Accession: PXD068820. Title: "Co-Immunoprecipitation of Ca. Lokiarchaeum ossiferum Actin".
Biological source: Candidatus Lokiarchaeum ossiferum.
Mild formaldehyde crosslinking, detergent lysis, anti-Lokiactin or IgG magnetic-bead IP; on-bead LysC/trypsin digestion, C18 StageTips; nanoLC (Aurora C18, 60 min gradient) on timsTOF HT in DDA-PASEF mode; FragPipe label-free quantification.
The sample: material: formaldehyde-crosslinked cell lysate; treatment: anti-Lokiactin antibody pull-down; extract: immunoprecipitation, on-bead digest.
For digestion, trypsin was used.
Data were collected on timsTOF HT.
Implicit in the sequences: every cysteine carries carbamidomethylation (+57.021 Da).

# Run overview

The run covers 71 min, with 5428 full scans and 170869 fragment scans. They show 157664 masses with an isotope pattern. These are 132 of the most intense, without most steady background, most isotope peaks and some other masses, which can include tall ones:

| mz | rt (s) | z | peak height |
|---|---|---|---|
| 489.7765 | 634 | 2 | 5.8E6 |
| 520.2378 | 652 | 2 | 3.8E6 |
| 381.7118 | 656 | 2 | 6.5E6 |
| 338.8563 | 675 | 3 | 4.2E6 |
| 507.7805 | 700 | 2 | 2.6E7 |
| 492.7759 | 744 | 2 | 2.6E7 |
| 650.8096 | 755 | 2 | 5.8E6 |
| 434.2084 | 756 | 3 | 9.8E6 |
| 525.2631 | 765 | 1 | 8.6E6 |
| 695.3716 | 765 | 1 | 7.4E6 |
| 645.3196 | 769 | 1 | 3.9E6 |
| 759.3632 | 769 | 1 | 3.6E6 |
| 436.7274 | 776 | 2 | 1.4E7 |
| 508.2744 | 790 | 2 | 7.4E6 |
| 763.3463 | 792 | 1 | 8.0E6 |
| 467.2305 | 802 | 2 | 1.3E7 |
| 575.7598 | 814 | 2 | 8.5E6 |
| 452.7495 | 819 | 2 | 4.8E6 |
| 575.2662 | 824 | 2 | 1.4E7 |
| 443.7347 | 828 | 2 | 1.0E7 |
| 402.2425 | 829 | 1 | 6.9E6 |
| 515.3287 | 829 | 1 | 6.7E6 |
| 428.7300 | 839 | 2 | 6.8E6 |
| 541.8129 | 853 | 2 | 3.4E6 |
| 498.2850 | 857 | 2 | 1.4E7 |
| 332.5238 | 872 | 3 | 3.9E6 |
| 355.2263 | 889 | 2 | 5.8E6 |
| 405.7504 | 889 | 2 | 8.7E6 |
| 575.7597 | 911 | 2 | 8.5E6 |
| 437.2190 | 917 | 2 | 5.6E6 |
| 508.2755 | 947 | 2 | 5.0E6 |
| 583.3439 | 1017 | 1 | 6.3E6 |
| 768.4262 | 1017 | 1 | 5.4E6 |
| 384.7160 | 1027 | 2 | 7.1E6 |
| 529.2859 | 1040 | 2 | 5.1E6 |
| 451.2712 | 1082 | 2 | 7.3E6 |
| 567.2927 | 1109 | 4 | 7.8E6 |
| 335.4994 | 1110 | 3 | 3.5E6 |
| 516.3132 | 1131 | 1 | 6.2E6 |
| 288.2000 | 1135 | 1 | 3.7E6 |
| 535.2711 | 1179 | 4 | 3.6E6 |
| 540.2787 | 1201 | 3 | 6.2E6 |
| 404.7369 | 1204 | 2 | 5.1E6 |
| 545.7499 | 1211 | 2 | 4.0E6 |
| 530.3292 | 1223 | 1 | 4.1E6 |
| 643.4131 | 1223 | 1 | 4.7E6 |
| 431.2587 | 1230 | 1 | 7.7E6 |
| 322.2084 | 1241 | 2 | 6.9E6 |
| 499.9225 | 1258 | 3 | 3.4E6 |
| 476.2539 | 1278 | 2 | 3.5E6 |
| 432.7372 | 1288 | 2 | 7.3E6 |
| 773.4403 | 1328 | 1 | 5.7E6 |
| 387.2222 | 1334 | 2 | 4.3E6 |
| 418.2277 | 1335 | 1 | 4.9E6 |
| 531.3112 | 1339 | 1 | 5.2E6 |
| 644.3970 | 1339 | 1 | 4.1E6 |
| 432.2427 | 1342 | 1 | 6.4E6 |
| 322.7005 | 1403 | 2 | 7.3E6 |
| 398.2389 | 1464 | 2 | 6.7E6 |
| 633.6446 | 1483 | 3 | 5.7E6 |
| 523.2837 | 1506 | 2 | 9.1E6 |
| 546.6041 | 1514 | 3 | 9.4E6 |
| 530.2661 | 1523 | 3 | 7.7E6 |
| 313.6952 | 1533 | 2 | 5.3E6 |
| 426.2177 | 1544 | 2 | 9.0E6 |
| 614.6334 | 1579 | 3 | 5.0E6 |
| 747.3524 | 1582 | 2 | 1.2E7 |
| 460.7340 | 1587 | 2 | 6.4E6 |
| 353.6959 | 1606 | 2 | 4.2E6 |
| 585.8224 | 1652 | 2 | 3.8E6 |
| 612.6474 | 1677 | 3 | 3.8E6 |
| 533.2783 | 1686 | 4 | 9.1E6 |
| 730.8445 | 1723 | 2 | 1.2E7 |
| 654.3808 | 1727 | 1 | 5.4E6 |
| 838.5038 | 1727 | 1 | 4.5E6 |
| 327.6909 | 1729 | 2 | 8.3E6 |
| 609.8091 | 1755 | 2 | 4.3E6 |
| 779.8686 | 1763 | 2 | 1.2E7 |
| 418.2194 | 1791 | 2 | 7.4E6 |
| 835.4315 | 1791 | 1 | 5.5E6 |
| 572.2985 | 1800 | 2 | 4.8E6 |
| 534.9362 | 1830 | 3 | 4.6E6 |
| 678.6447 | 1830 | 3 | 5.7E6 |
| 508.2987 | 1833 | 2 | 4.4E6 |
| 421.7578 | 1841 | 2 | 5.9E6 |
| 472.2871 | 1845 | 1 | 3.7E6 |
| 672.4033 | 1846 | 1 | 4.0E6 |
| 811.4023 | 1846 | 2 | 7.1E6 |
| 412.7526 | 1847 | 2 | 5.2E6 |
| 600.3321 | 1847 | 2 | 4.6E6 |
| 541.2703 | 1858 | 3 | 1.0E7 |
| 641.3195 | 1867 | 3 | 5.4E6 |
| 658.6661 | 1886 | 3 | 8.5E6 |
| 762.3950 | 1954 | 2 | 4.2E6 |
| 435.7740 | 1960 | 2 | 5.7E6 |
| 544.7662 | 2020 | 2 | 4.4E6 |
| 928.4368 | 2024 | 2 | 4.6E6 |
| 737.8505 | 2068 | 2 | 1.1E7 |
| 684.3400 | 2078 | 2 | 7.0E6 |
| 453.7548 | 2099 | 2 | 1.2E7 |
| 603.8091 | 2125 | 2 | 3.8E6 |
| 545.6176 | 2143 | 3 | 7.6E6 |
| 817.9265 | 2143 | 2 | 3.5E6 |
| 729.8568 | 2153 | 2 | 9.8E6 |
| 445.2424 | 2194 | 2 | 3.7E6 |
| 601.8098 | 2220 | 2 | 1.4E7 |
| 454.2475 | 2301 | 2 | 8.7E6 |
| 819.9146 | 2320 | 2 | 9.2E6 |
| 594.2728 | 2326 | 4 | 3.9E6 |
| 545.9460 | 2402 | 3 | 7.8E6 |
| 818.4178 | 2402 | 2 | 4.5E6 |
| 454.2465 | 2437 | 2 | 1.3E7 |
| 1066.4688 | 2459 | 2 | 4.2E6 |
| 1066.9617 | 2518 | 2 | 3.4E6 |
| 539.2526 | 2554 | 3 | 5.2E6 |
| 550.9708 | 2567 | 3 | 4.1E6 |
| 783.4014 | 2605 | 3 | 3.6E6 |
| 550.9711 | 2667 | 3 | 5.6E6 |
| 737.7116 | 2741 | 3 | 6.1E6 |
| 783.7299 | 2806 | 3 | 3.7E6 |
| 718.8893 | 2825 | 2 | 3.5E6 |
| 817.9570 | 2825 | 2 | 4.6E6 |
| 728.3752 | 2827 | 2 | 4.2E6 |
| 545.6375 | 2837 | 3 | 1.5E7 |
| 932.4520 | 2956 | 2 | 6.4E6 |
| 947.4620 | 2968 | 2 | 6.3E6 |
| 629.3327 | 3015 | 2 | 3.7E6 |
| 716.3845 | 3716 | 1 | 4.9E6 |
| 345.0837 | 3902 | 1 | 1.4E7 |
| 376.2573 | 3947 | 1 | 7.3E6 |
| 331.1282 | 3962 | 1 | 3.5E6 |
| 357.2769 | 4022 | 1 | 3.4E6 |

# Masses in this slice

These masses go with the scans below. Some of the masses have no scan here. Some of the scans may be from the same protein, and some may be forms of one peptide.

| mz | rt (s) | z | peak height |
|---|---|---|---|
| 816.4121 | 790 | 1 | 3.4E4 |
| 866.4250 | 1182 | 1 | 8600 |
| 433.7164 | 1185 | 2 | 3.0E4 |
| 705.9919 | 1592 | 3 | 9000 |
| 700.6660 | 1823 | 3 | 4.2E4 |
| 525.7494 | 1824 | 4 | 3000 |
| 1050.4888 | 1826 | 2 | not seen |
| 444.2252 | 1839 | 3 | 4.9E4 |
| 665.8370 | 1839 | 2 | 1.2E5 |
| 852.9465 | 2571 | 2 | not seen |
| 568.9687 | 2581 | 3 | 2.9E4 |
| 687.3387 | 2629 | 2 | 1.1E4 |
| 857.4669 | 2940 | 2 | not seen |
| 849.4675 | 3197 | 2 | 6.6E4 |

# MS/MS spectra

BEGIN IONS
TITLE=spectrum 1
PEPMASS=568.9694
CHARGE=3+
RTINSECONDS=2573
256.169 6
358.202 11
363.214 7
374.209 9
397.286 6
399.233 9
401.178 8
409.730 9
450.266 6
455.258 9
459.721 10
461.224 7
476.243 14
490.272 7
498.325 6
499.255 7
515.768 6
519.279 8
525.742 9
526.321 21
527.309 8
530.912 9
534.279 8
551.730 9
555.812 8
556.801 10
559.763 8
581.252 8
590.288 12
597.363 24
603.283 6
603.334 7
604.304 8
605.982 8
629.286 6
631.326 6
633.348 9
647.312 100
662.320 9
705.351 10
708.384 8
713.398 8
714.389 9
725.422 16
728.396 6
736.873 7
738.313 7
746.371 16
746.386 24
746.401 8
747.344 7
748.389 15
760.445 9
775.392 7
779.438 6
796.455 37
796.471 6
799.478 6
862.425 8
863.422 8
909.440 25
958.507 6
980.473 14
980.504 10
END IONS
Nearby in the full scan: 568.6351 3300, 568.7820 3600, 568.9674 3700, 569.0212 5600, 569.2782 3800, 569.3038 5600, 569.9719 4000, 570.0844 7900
Peptide: LVEALAQAYVGESQAR
Reliability: very strong
Other candidates: -
Source protein: Ferritin-like diiron domain-containing protein (NEF87_002171, A0ABY6HTK6)
Annotation: 374.209 (y3+) | 498.325 (a5+) | 526.321 (b5+) | 590.288 (y5+) | 597.363 (b6+) | 647.312 (y6+) | 708.384 (b7-NH3+) | 725.422 (b7+) | 746.386 (y7+) | 779.438 (b8-NH3+) | 796.455 (b8+) | 909.440 (y8+) | 980.473 (y9+)

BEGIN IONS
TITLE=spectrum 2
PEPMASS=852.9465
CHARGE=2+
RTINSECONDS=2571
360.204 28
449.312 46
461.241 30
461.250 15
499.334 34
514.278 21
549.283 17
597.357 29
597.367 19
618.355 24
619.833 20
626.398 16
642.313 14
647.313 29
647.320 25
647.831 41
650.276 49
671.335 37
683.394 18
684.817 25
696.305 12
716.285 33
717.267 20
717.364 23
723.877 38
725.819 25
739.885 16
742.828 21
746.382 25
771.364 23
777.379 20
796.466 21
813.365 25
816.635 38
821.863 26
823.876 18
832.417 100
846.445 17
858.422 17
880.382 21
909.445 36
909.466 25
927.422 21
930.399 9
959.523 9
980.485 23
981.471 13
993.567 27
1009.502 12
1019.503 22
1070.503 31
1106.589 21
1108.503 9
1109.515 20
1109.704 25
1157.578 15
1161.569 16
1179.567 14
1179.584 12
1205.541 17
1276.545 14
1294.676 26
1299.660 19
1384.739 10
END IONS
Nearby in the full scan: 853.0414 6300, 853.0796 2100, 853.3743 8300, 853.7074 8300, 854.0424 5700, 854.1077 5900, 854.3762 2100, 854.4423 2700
Same neutral mass as scan 1, in a different charge state and at about the same time. Recurring here: scan 1's b6+, b8+, y6+, y7+, y8+ and y9+.
Peptide: LVEALAQAYVGESQAR
Reliability: strong
Other candidates: -
Source protein: Ferritin-like diiron domain-containing protein (NEF87_002171, A0ABY6HTK6)
Annotation: 461.250 (y4+) | 597.357 (b6+) | 647.313 (y6+) | 746.382 (y7+) | 796.466 (b8+) | 909.445 (y8+) | 959.523 (b9+) | 980.485 (y9+) | 1161.569 (y11-H2O+) | 1179.567 (y11+)

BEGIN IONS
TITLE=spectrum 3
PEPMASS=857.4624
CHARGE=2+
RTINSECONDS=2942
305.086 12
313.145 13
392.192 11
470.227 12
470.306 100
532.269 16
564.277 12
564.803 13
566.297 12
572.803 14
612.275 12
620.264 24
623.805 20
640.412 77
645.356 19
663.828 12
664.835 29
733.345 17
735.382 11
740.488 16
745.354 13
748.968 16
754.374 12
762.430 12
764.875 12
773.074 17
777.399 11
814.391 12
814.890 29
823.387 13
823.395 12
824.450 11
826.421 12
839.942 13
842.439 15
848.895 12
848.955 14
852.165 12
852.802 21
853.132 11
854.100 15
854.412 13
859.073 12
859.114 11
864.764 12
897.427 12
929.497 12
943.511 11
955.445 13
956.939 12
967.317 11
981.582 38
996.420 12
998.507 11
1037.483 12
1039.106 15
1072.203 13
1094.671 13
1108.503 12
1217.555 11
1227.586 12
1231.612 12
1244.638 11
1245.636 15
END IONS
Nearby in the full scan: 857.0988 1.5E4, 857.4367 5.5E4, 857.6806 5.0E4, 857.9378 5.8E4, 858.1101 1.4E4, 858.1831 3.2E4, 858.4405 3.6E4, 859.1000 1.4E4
Peptide: TEM[Oxidation]LEIQNVAVPVVR
Reliability: strong
Other candidates: -
Source protein: Ferritin-like diiron domain-containing protein (NEF87_002171, A0ABY6HTK6)
Annotation: 470.306 (y4+) | 620.264 (b5+) | 640.412 (y6+) | 733.345 (b6+) | 848.955 (prec-NH3++) | 981.582 (y9+) | 1094.671 (y10+) | 1227.586 (b11-NH3+) | 1244.638 (b11+) | 1245.636 (b11+ isotope)

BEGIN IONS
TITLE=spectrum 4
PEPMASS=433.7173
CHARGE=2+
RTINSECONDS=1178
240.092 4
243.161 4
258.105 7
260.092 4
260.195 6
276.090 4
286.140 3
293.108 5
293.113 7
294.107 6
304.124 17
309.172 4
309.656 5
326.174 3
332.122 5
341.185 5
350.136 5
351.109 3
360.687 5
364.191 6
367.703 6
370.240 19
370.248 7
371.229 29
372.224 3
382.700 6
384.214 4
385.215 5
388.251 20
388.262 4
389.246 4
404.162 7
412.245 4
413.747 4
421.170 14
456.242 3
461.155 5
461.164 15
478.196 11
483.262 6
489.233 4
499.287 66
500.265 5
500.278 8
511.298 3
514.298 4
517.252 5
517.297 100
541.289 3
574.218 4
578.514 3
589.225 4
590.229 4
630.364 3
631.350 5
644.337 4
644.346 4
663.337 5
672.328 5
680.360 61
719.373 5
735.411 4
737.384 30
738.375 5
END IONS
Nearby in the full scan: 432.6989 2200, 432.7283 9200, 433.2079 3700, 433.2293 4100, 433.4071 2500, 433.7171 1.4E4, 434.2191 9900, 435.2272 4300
Peptide: EGYEQIK
Reliability: strong
Other candidates: -
Source protein: Ferritin-like diiron domain-containing protein (NEF87_002171, A0ABY6HTK6)
Annotation: 260.195 (y2+) | 293.113 (int. YE) | 332.122 (b3-H2O+) | 350.136 (b3+) | 360.687 (y6-NH3++) | 371.229 (y3-NH3+) | 388.251 (y3+) | 421.170 (int. YEQ) | 461.164 (b4-H2O+) | 478.196 (int. GYEQ) | 499.287 (y4-H2O+) | 500.265 (y4-NH3+) | 517.297 (y4+) | 589.225 (b5-H2O+) | 663.337 (y5-NH3+) | 680.360 (y5+) | 719.373 (y6-H2O+) | 737.384 (y6+)

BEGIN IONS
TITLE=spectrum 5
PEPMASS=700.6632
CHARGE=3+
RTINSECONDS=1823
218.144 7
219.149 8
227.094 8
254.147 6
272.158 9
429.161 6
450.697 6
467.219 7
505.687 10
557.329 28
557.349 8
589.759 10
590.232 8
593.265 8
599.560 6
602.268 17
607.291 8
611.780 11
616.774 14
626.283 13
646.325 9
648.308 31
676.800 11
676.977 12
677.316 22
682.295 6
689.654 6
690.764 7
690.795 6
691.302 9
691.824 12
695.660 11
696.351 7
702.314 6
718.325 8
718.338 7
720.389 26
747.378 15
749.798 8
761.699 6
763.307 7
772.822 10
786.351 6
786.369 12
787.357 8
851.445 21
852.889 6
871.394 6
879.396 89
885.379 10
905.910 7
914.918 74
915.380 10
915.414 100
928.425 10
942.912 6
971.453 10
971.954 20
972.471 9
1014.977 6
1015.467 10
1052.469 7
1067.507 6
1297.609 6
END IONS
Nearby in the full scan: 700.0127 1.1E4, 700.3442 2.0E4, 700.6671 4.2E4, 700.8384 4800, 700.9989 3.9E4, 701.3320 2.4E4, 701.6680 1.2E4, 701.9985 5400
Peptide: ASIAGEHHETSEMYPEIAK
Reliability: very strong
Other candidates: -
Source protein: Ferritin-like diiron domain-containing protein (NEF87_002171, A0ABY6HTK6)
Annotation: 254.147 (b3-H2O+) | 272.158 (b3+) | 557.329 (y5+) | 648.308 (b7-H2O+) | 690.795 (b13++) | 691.302 (b13++ isotope) | 720.389 (y6+) | 786.369 (y13++) | 851.445 (y7+) | 879.396 (y15++) | 885.379 (b16++) | 905.910 (y16-H2O++) | 914.918 (y16++) | 915.414 (y16++ isotope) | 971.453 (y17++) | 971.954 (y17++ isotope) | 1014.977 (y18++) | 1015.467 (b10-H2O+) | 1067.507 (y9+) | 1297.609 (y11+)

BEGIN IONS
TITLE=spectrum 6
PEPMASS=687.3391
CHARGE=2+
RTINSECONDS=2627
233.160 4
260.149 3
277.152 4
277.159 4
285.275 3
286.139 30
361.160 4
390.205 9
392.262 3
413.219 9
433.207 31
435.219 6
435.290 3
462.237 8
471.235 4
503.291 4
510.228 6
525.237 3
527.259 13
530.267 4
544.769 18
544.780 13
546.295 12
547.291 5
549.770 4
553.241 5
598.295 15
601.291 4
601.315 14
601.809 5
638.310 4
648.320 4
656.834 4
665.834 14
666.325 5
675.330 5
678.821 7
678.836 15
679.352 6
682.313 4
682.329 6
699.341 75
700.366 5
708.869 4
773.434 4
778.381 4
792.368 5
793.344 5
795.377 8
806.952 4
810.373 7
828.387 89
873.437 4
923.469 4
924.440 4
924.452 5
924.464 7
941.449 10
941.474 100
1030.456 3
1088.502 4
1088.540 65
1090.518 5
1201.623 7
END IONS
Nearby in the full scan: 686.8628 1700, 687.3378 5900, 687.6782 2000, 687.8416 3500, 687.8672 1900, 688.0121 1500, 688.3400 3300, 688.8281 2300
Peptide: [Carbamyl]-EIFLETANHEK
Reliability: strong
Other candidates: -
Source protein: Ferritin-like diiron domain-containing protein (NEF87_002171, A0ABY6HTK6)
Annotation: 286.139 (b2+) | 390.205 (int. FLE) | 413.219 (y3+) | 433.207 (b3+) | 462.237 (y8-H2O++) | 471.235 (y8++) | 503.291 (int. IFLE) | 510.228 (y4-NH3+) | 527.259 (y4+) | 544.769 (y9++) | 546.295 (b4+) | 549.770 (b9++) | 598.295 (y5+) | 601.315 (y10++) | 675.330 (b5+) | 678.821 (prec-NH3++) | 682.313 (y6-NH3+) | 699.341 (y6+) | 810.373 (y7-H2O+) | 828.387 (y7+) | 923.469 (y8-H2O+) | 924.440 (y8-NH3+) | 941.474 (y8+) | 1088.540 (y9+) | 1201.623 (y10+)

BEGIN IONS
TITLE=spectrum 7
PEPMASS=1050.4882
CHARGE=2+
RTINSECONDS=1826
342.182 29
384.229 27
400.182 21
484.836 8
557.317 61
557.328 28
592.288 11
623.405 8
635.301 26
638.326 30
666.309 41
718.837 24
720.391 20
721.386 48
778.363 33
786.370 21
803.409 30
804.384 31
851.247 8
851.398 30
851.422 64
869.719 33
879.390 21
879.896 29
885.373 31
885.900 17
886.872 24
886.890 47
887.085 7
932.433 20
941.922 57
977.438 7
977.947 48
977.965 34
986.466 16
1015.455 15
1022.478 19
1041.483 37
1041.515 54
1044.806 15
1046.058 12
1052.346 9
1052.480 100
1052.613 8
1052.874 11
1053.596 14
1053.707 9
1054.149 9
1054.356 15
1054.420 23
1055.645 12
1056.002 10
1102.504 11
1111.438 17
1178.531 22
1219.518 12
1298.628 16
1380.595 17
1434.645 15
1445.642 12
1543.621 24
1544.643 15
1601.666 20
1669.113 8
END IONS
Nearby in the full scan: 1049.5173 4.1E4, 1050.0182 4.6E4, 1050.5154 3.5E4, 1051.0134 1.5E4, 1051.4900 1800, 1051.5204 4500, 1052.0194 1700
The same neutral mass as scan 5, in a different charge state and at about the same time. The peaks in common include that scan's b16++, y5+, y6+, y13++ and y15++.
Peptide: ASIAGEHHETSEMYPEIAK
Reliability: very strong
Other candidates: -
Source protein: Ferritin-like diiron domain-containing protein (NEF87_002171, A0ABY6HTK6)
Annotation: 557.328 (y5+) | 638.326 (a7+) | 666.309 (b7+) | 720.391 (y6+) | 786.370 (y13++) | 851.422 (y7+) | 879.390 (y15++) | 879.896 (y15++ isotope) | 885.373 (b16++) | 932.433 (b9+) | 941.922 (b17++) | 977.438 (b18++) | 1015.455 (b10-H2O+) | 1041.483 (prec-H2O++) | 1102.504 (b11-H2O+) | 1380.595 (b13+) | 1434.645 (y12+) | 1543.621 (b14+)

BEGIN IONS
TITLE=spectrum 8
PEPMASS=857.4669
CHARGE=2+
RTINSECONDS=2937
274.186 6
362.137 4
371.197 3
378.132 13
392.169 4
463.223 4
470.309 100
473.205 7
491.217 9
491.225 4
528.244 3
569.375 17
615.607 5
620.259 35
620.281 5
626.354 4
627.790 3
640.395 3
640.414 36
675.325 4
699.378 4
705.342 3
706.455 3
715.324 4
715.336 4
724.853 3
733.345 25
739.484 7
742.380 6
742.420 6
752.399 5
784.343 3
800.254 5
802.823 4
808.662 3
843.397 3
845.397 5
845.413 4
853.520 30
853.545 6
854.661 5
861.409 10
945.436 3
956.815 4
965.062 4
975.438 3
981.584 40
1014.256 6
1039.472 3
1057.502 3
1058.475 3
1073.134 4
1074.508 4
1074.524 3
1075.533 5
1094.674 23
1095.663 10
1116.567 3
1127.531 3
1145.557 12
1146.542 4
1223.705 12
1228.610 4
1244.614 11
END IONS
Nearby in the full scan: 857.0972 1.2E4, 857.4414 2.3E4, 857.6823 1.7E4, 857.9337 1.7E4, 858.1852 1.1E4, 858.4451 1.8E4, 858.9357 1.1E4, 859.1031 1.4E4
The same precursor as scan 3 and at about the same time. Recurring here: scan 3's b5+, b6+, b11+, y4+, y6+, y9+ and y10+.
Peptide: TEM[Oxidation]LEIQNVAVPVVR
Reliability: very strong
Other candidates: -
Source protein: Ferritin-like diiron domain-containing protein (NEF87_002171, A0ABY6HTK6)
Annotation: 274.186 (y2+) | 378.132 (b3+) | 463.223 (a4+) | 470.309 (y4+) | 473.205 (b4-H2O+) | 491.217 (b4+) | 569.375 (y5+) | 620.259 (b5+) | 640.414 (y6+) | 715.336 (b6-H2O+) | 733.345 (b6+) | 739.484 (y7+) | 742.420 (y13++) | 843.397 (b7-H2O+) | 853.520 (y8+) | 861.409 (b7+) | 975.438 (b8+) | 981.584 (y9+) | 1057.502 (b9-NH3+) | 1074.508 (b9+) | 1094.674 (y10+) | 1127.531 (b10-H2O+) | 1145.557 (b10+) | 1223.705 (y11+) | 1244.614 (b11+)

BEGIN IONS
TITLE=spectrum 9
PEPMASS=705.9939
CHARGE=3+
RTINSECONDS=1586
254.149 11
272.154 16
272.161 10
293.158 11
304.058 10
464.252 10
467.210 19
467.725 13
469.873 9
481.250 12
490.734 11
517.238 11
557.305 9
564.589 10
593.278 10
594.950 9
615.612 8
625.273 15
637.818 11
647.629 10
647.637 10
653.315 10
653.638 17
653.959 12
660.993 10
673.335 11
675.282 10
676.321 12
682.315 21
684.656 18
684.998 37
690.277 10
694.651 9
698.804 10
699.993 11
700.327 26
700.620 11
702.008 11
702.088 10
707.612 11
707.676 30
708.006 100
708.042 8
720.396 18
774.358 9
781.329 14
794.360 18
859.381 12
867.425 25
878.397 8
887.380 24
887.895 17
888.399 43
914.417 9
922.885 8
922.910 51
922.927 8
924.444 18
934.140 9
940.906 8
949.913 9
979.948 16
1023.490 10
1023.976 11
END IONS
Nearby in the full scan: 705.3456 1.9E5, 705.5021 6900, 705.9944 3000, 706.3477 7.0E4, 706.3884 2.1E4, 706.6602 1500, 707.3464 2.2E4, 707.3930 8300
Relative to scan 5, the neutral mass is about 15.99 Da heavier. The peaks in common include scan 5's b3+ and y6+. Moved by the same mass, divided by the ion's charge: scan 5's b13++ to 698.804, y7+ to 867.425, y13++ to 794.360, y15++ to 887.380, y16++ to 922.910.
Peptide: ASIAGEHHETSEM[Oxidation]YPEIAK
Reliability: strong
Other candidates: -
Source protein: Ferritin-like diiron domain-containing protein (NEF87_002171, A0ABY6HTK6)
Annotation: 254.149 (b3-H2O+) | 272.161 (b3+) | 517.238 (b10++) | 615.612 (y16+++) | 625.273 (b12++) | 682.315 (y18+++) | 684.656 (prec-CH4SO+++) | 698.804 (b13++) | 699.993 (prec-H2O+++) | 700.327 (prec-NH3+++) | 720.396 (y6+) | 794.360 (y13++) | 867.425 (y7+) | 878.397 (y15-H2O++) | 887.380 (y15++) | 914.417 (b9-H2O+) | 922.910 (y16++) | 940.906 (b17-H2O++) | 949.913 (b17++)

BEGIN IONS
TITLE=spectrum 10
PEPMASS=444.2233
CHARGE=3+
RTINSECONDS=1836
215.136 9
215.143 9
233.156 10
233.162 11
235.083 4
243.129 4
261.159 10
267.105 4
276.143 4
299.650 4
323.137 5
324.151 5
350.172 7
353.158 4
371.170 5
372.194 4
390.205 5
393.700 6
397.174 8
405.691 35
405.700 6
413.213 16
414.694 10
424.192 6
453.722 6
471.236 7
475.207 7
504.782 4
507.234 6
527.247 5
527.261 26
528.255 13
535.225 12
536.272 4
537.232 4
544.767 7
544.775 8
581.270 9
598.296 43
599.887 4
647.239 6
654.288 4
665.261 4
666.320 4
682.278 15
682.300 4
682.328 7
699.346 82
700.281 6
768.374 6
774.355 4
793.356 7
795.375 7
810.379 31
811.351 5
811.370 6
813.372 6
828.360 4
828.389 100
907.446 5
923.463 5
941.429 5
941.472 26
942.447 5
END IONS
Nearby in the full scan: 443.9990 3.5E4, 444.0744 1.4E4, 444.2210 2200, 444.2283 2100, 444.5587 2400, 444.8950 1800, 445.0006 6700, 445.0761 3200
Against scan 6, this peptide measures about 43.02 Da lighter. Recurring here: scan 6's y3+, y4+, y5+, y6+, y7+, y8+, y8++ and y9++. Moved by the same mass, divided by the ion's charge: that scan's b2+ to 243.129, b9++ to 528.255.
Peptide: EIFLETANHEK
Reliability: very strong
Other candidates: -
Source protein: Ferritin-like diiron domain-containing protein (NEF87_002171, A0ABY6HTK6)
Annotation: 215.136 (a2+) | 243.129 (b2+) | 261.159 (int. IF) | 299.650 (y5++) | 350.172 (y6++) | 372.194 (b3-H2O+) | 390.205 (b3+) | 405.691 (y7-H2O++) | 413.213 (y3+) | 414.694 (y7++) | 424.192 (int. TANH) | 471.236 (y8++) | 527.261 (y4+) | 528.255 (b9++) | 544.775 (y9++) | 581.270 (y5-NH3+) | 598.296 (y5+) | 682.328 (y6-NH3+) | 699.346 (y6+) | 810.379 (y7-H2O+) | 811.351 (y7-NH3+) | 828.389 (y7+) | 923.463 (y8-H2O+) | 941.472 (y8+)

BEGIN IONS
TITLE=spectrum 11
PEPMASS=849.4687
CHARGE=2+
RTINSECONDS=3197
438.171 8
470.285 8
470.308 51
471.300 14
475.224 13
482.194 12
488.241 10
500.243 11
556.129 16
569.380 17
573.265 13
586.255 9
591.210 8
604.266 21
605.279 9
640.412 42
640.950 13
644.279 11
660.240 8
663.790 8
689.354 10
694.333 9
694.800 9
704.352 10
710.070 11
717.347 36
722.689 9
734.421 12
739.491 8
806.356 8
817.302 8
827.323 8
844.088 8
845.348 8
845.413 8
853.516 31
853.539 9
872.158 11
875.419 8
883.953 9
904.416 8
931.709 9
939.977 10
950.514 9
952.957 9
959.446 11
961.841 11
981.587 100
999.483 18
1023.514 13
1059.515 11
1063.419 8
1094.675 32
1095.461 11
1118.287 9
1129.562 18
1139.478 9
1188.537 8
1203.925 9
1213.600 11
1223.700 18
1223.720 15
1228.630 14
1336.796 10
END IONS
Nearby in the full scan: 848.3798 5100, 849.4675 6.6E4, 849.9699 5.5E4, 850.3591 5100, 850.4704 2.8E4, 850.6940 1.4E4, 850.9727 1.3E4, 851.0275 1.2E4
Against scan 3, the neutral mass is about 15.99 Da lighter. Shared peaks include scan 3's y4+, y6+, y9+ and y10+. Moved by the same mass: that scan's b5+ to 604.266, b6+ to 717.347, b11+ to 1228.630.
Peptide: TEMLEIQNVAVPVVR
Reliability: very strong
Other candidates: -
Source protein: Ferritin-like diiron domain-containing protein (NEF87_002171, A0ABY6HTK6)
Annotation: 470.308 (y4+) | 475.224 (b4+) | 569.380 (y5+) | 586.255 (b5-H2O+) | 604.266 (b5+) | 640.412 (y6+) | 689.354 (a6+) | 717.347 (b6+) | 734.421 (y13++) | 739.491 (y7+) | 845.413 (b7+) | 853.516 (y8+) | 959.446 (b8+) | 981.587 (y9+) | 1094.675 (y10+) | 1129.562 (b10+) | 1223.720 (y11+) | 1228.630 (b11+) | 1336.796 (y12+)

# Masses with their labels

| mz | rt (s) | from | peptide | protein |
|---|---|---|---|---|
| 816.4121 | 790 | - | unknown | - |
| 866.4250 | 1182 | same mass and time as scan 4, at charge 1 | EGYEQIK | Ferritin-like diiron domain-containing protein (A0ABY6HTK6) |
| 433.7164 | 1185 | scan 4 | EGYEQIK | Ferritin-like diiron domain-containing protein (A0ABY6HTK6) |
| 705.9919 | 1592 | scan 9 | ASIAGEHHETSEM[Oxidation]YPEIAK | Ferritin-like diiron domain-containing protein (A0ABY6HTK6) |
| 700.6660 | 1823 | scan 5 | ASIAGEHHETSEMYPEIAK | Ferritin-like diiron domain-containing protein (A0ABY6HTK6) |
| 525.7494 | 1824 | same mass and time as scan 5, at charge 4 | ASIAGEHHETSEMYPEIAK | Ferritin-like diiron domain-containing protein (A0ABY6HTK6) |
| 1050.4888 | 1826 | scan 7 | ASIAGEHHETSEMYPEIAK | Ferritin-like diiron domain-containing protein (A0ABY6HTK6) |
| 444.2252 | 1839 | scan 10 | EIFLETANHEK | Ferritin-like diiron domain-containing protein (A0ABY6HTK6) |
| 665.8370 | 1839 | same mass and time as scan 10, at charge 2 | EIFLETANHEK | Ferritin-like diiron domain-containing protein (A0ABY6HTK6) |
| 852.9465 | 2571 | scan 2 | LVEALAQAYVGESQAR | Ferritin-like diiron domain-containing protein (A0ABY6HTK6) |
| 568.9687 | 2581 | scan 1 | LVEALAQAYVGESQAR | Ferritin-like diiron domain-containing protein (A0ABY6HTK6) |
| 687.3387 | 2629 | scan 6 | [Carbamyl]-EIFLETANHEK | Ferritin-like diiron domain-containing protein (A0ABY6HTK6) |
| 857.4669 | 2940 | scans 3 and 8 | TEM[Oxidation]LEIQNVAVPVVR | Ferritin-like diiron domain-containing protein (A0ABY6HTK6) |
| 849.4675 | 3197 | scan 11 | TEMLEIQNVAVPVVR | Ferritin-like diiron domain-containing protein (A0ABY6HTK6) |

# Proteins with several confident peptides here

- Scans 1, 2, 3, 4, 5, 6, 7, 8, 9, 10 and 11: 5 peptides of Ferritin-like diiron domain-containing protein (NEF87_002171, A0ABY6HTK6). These scans cover residues 21-36, 49-66, 87-101 and 110-128 of its 213 residues.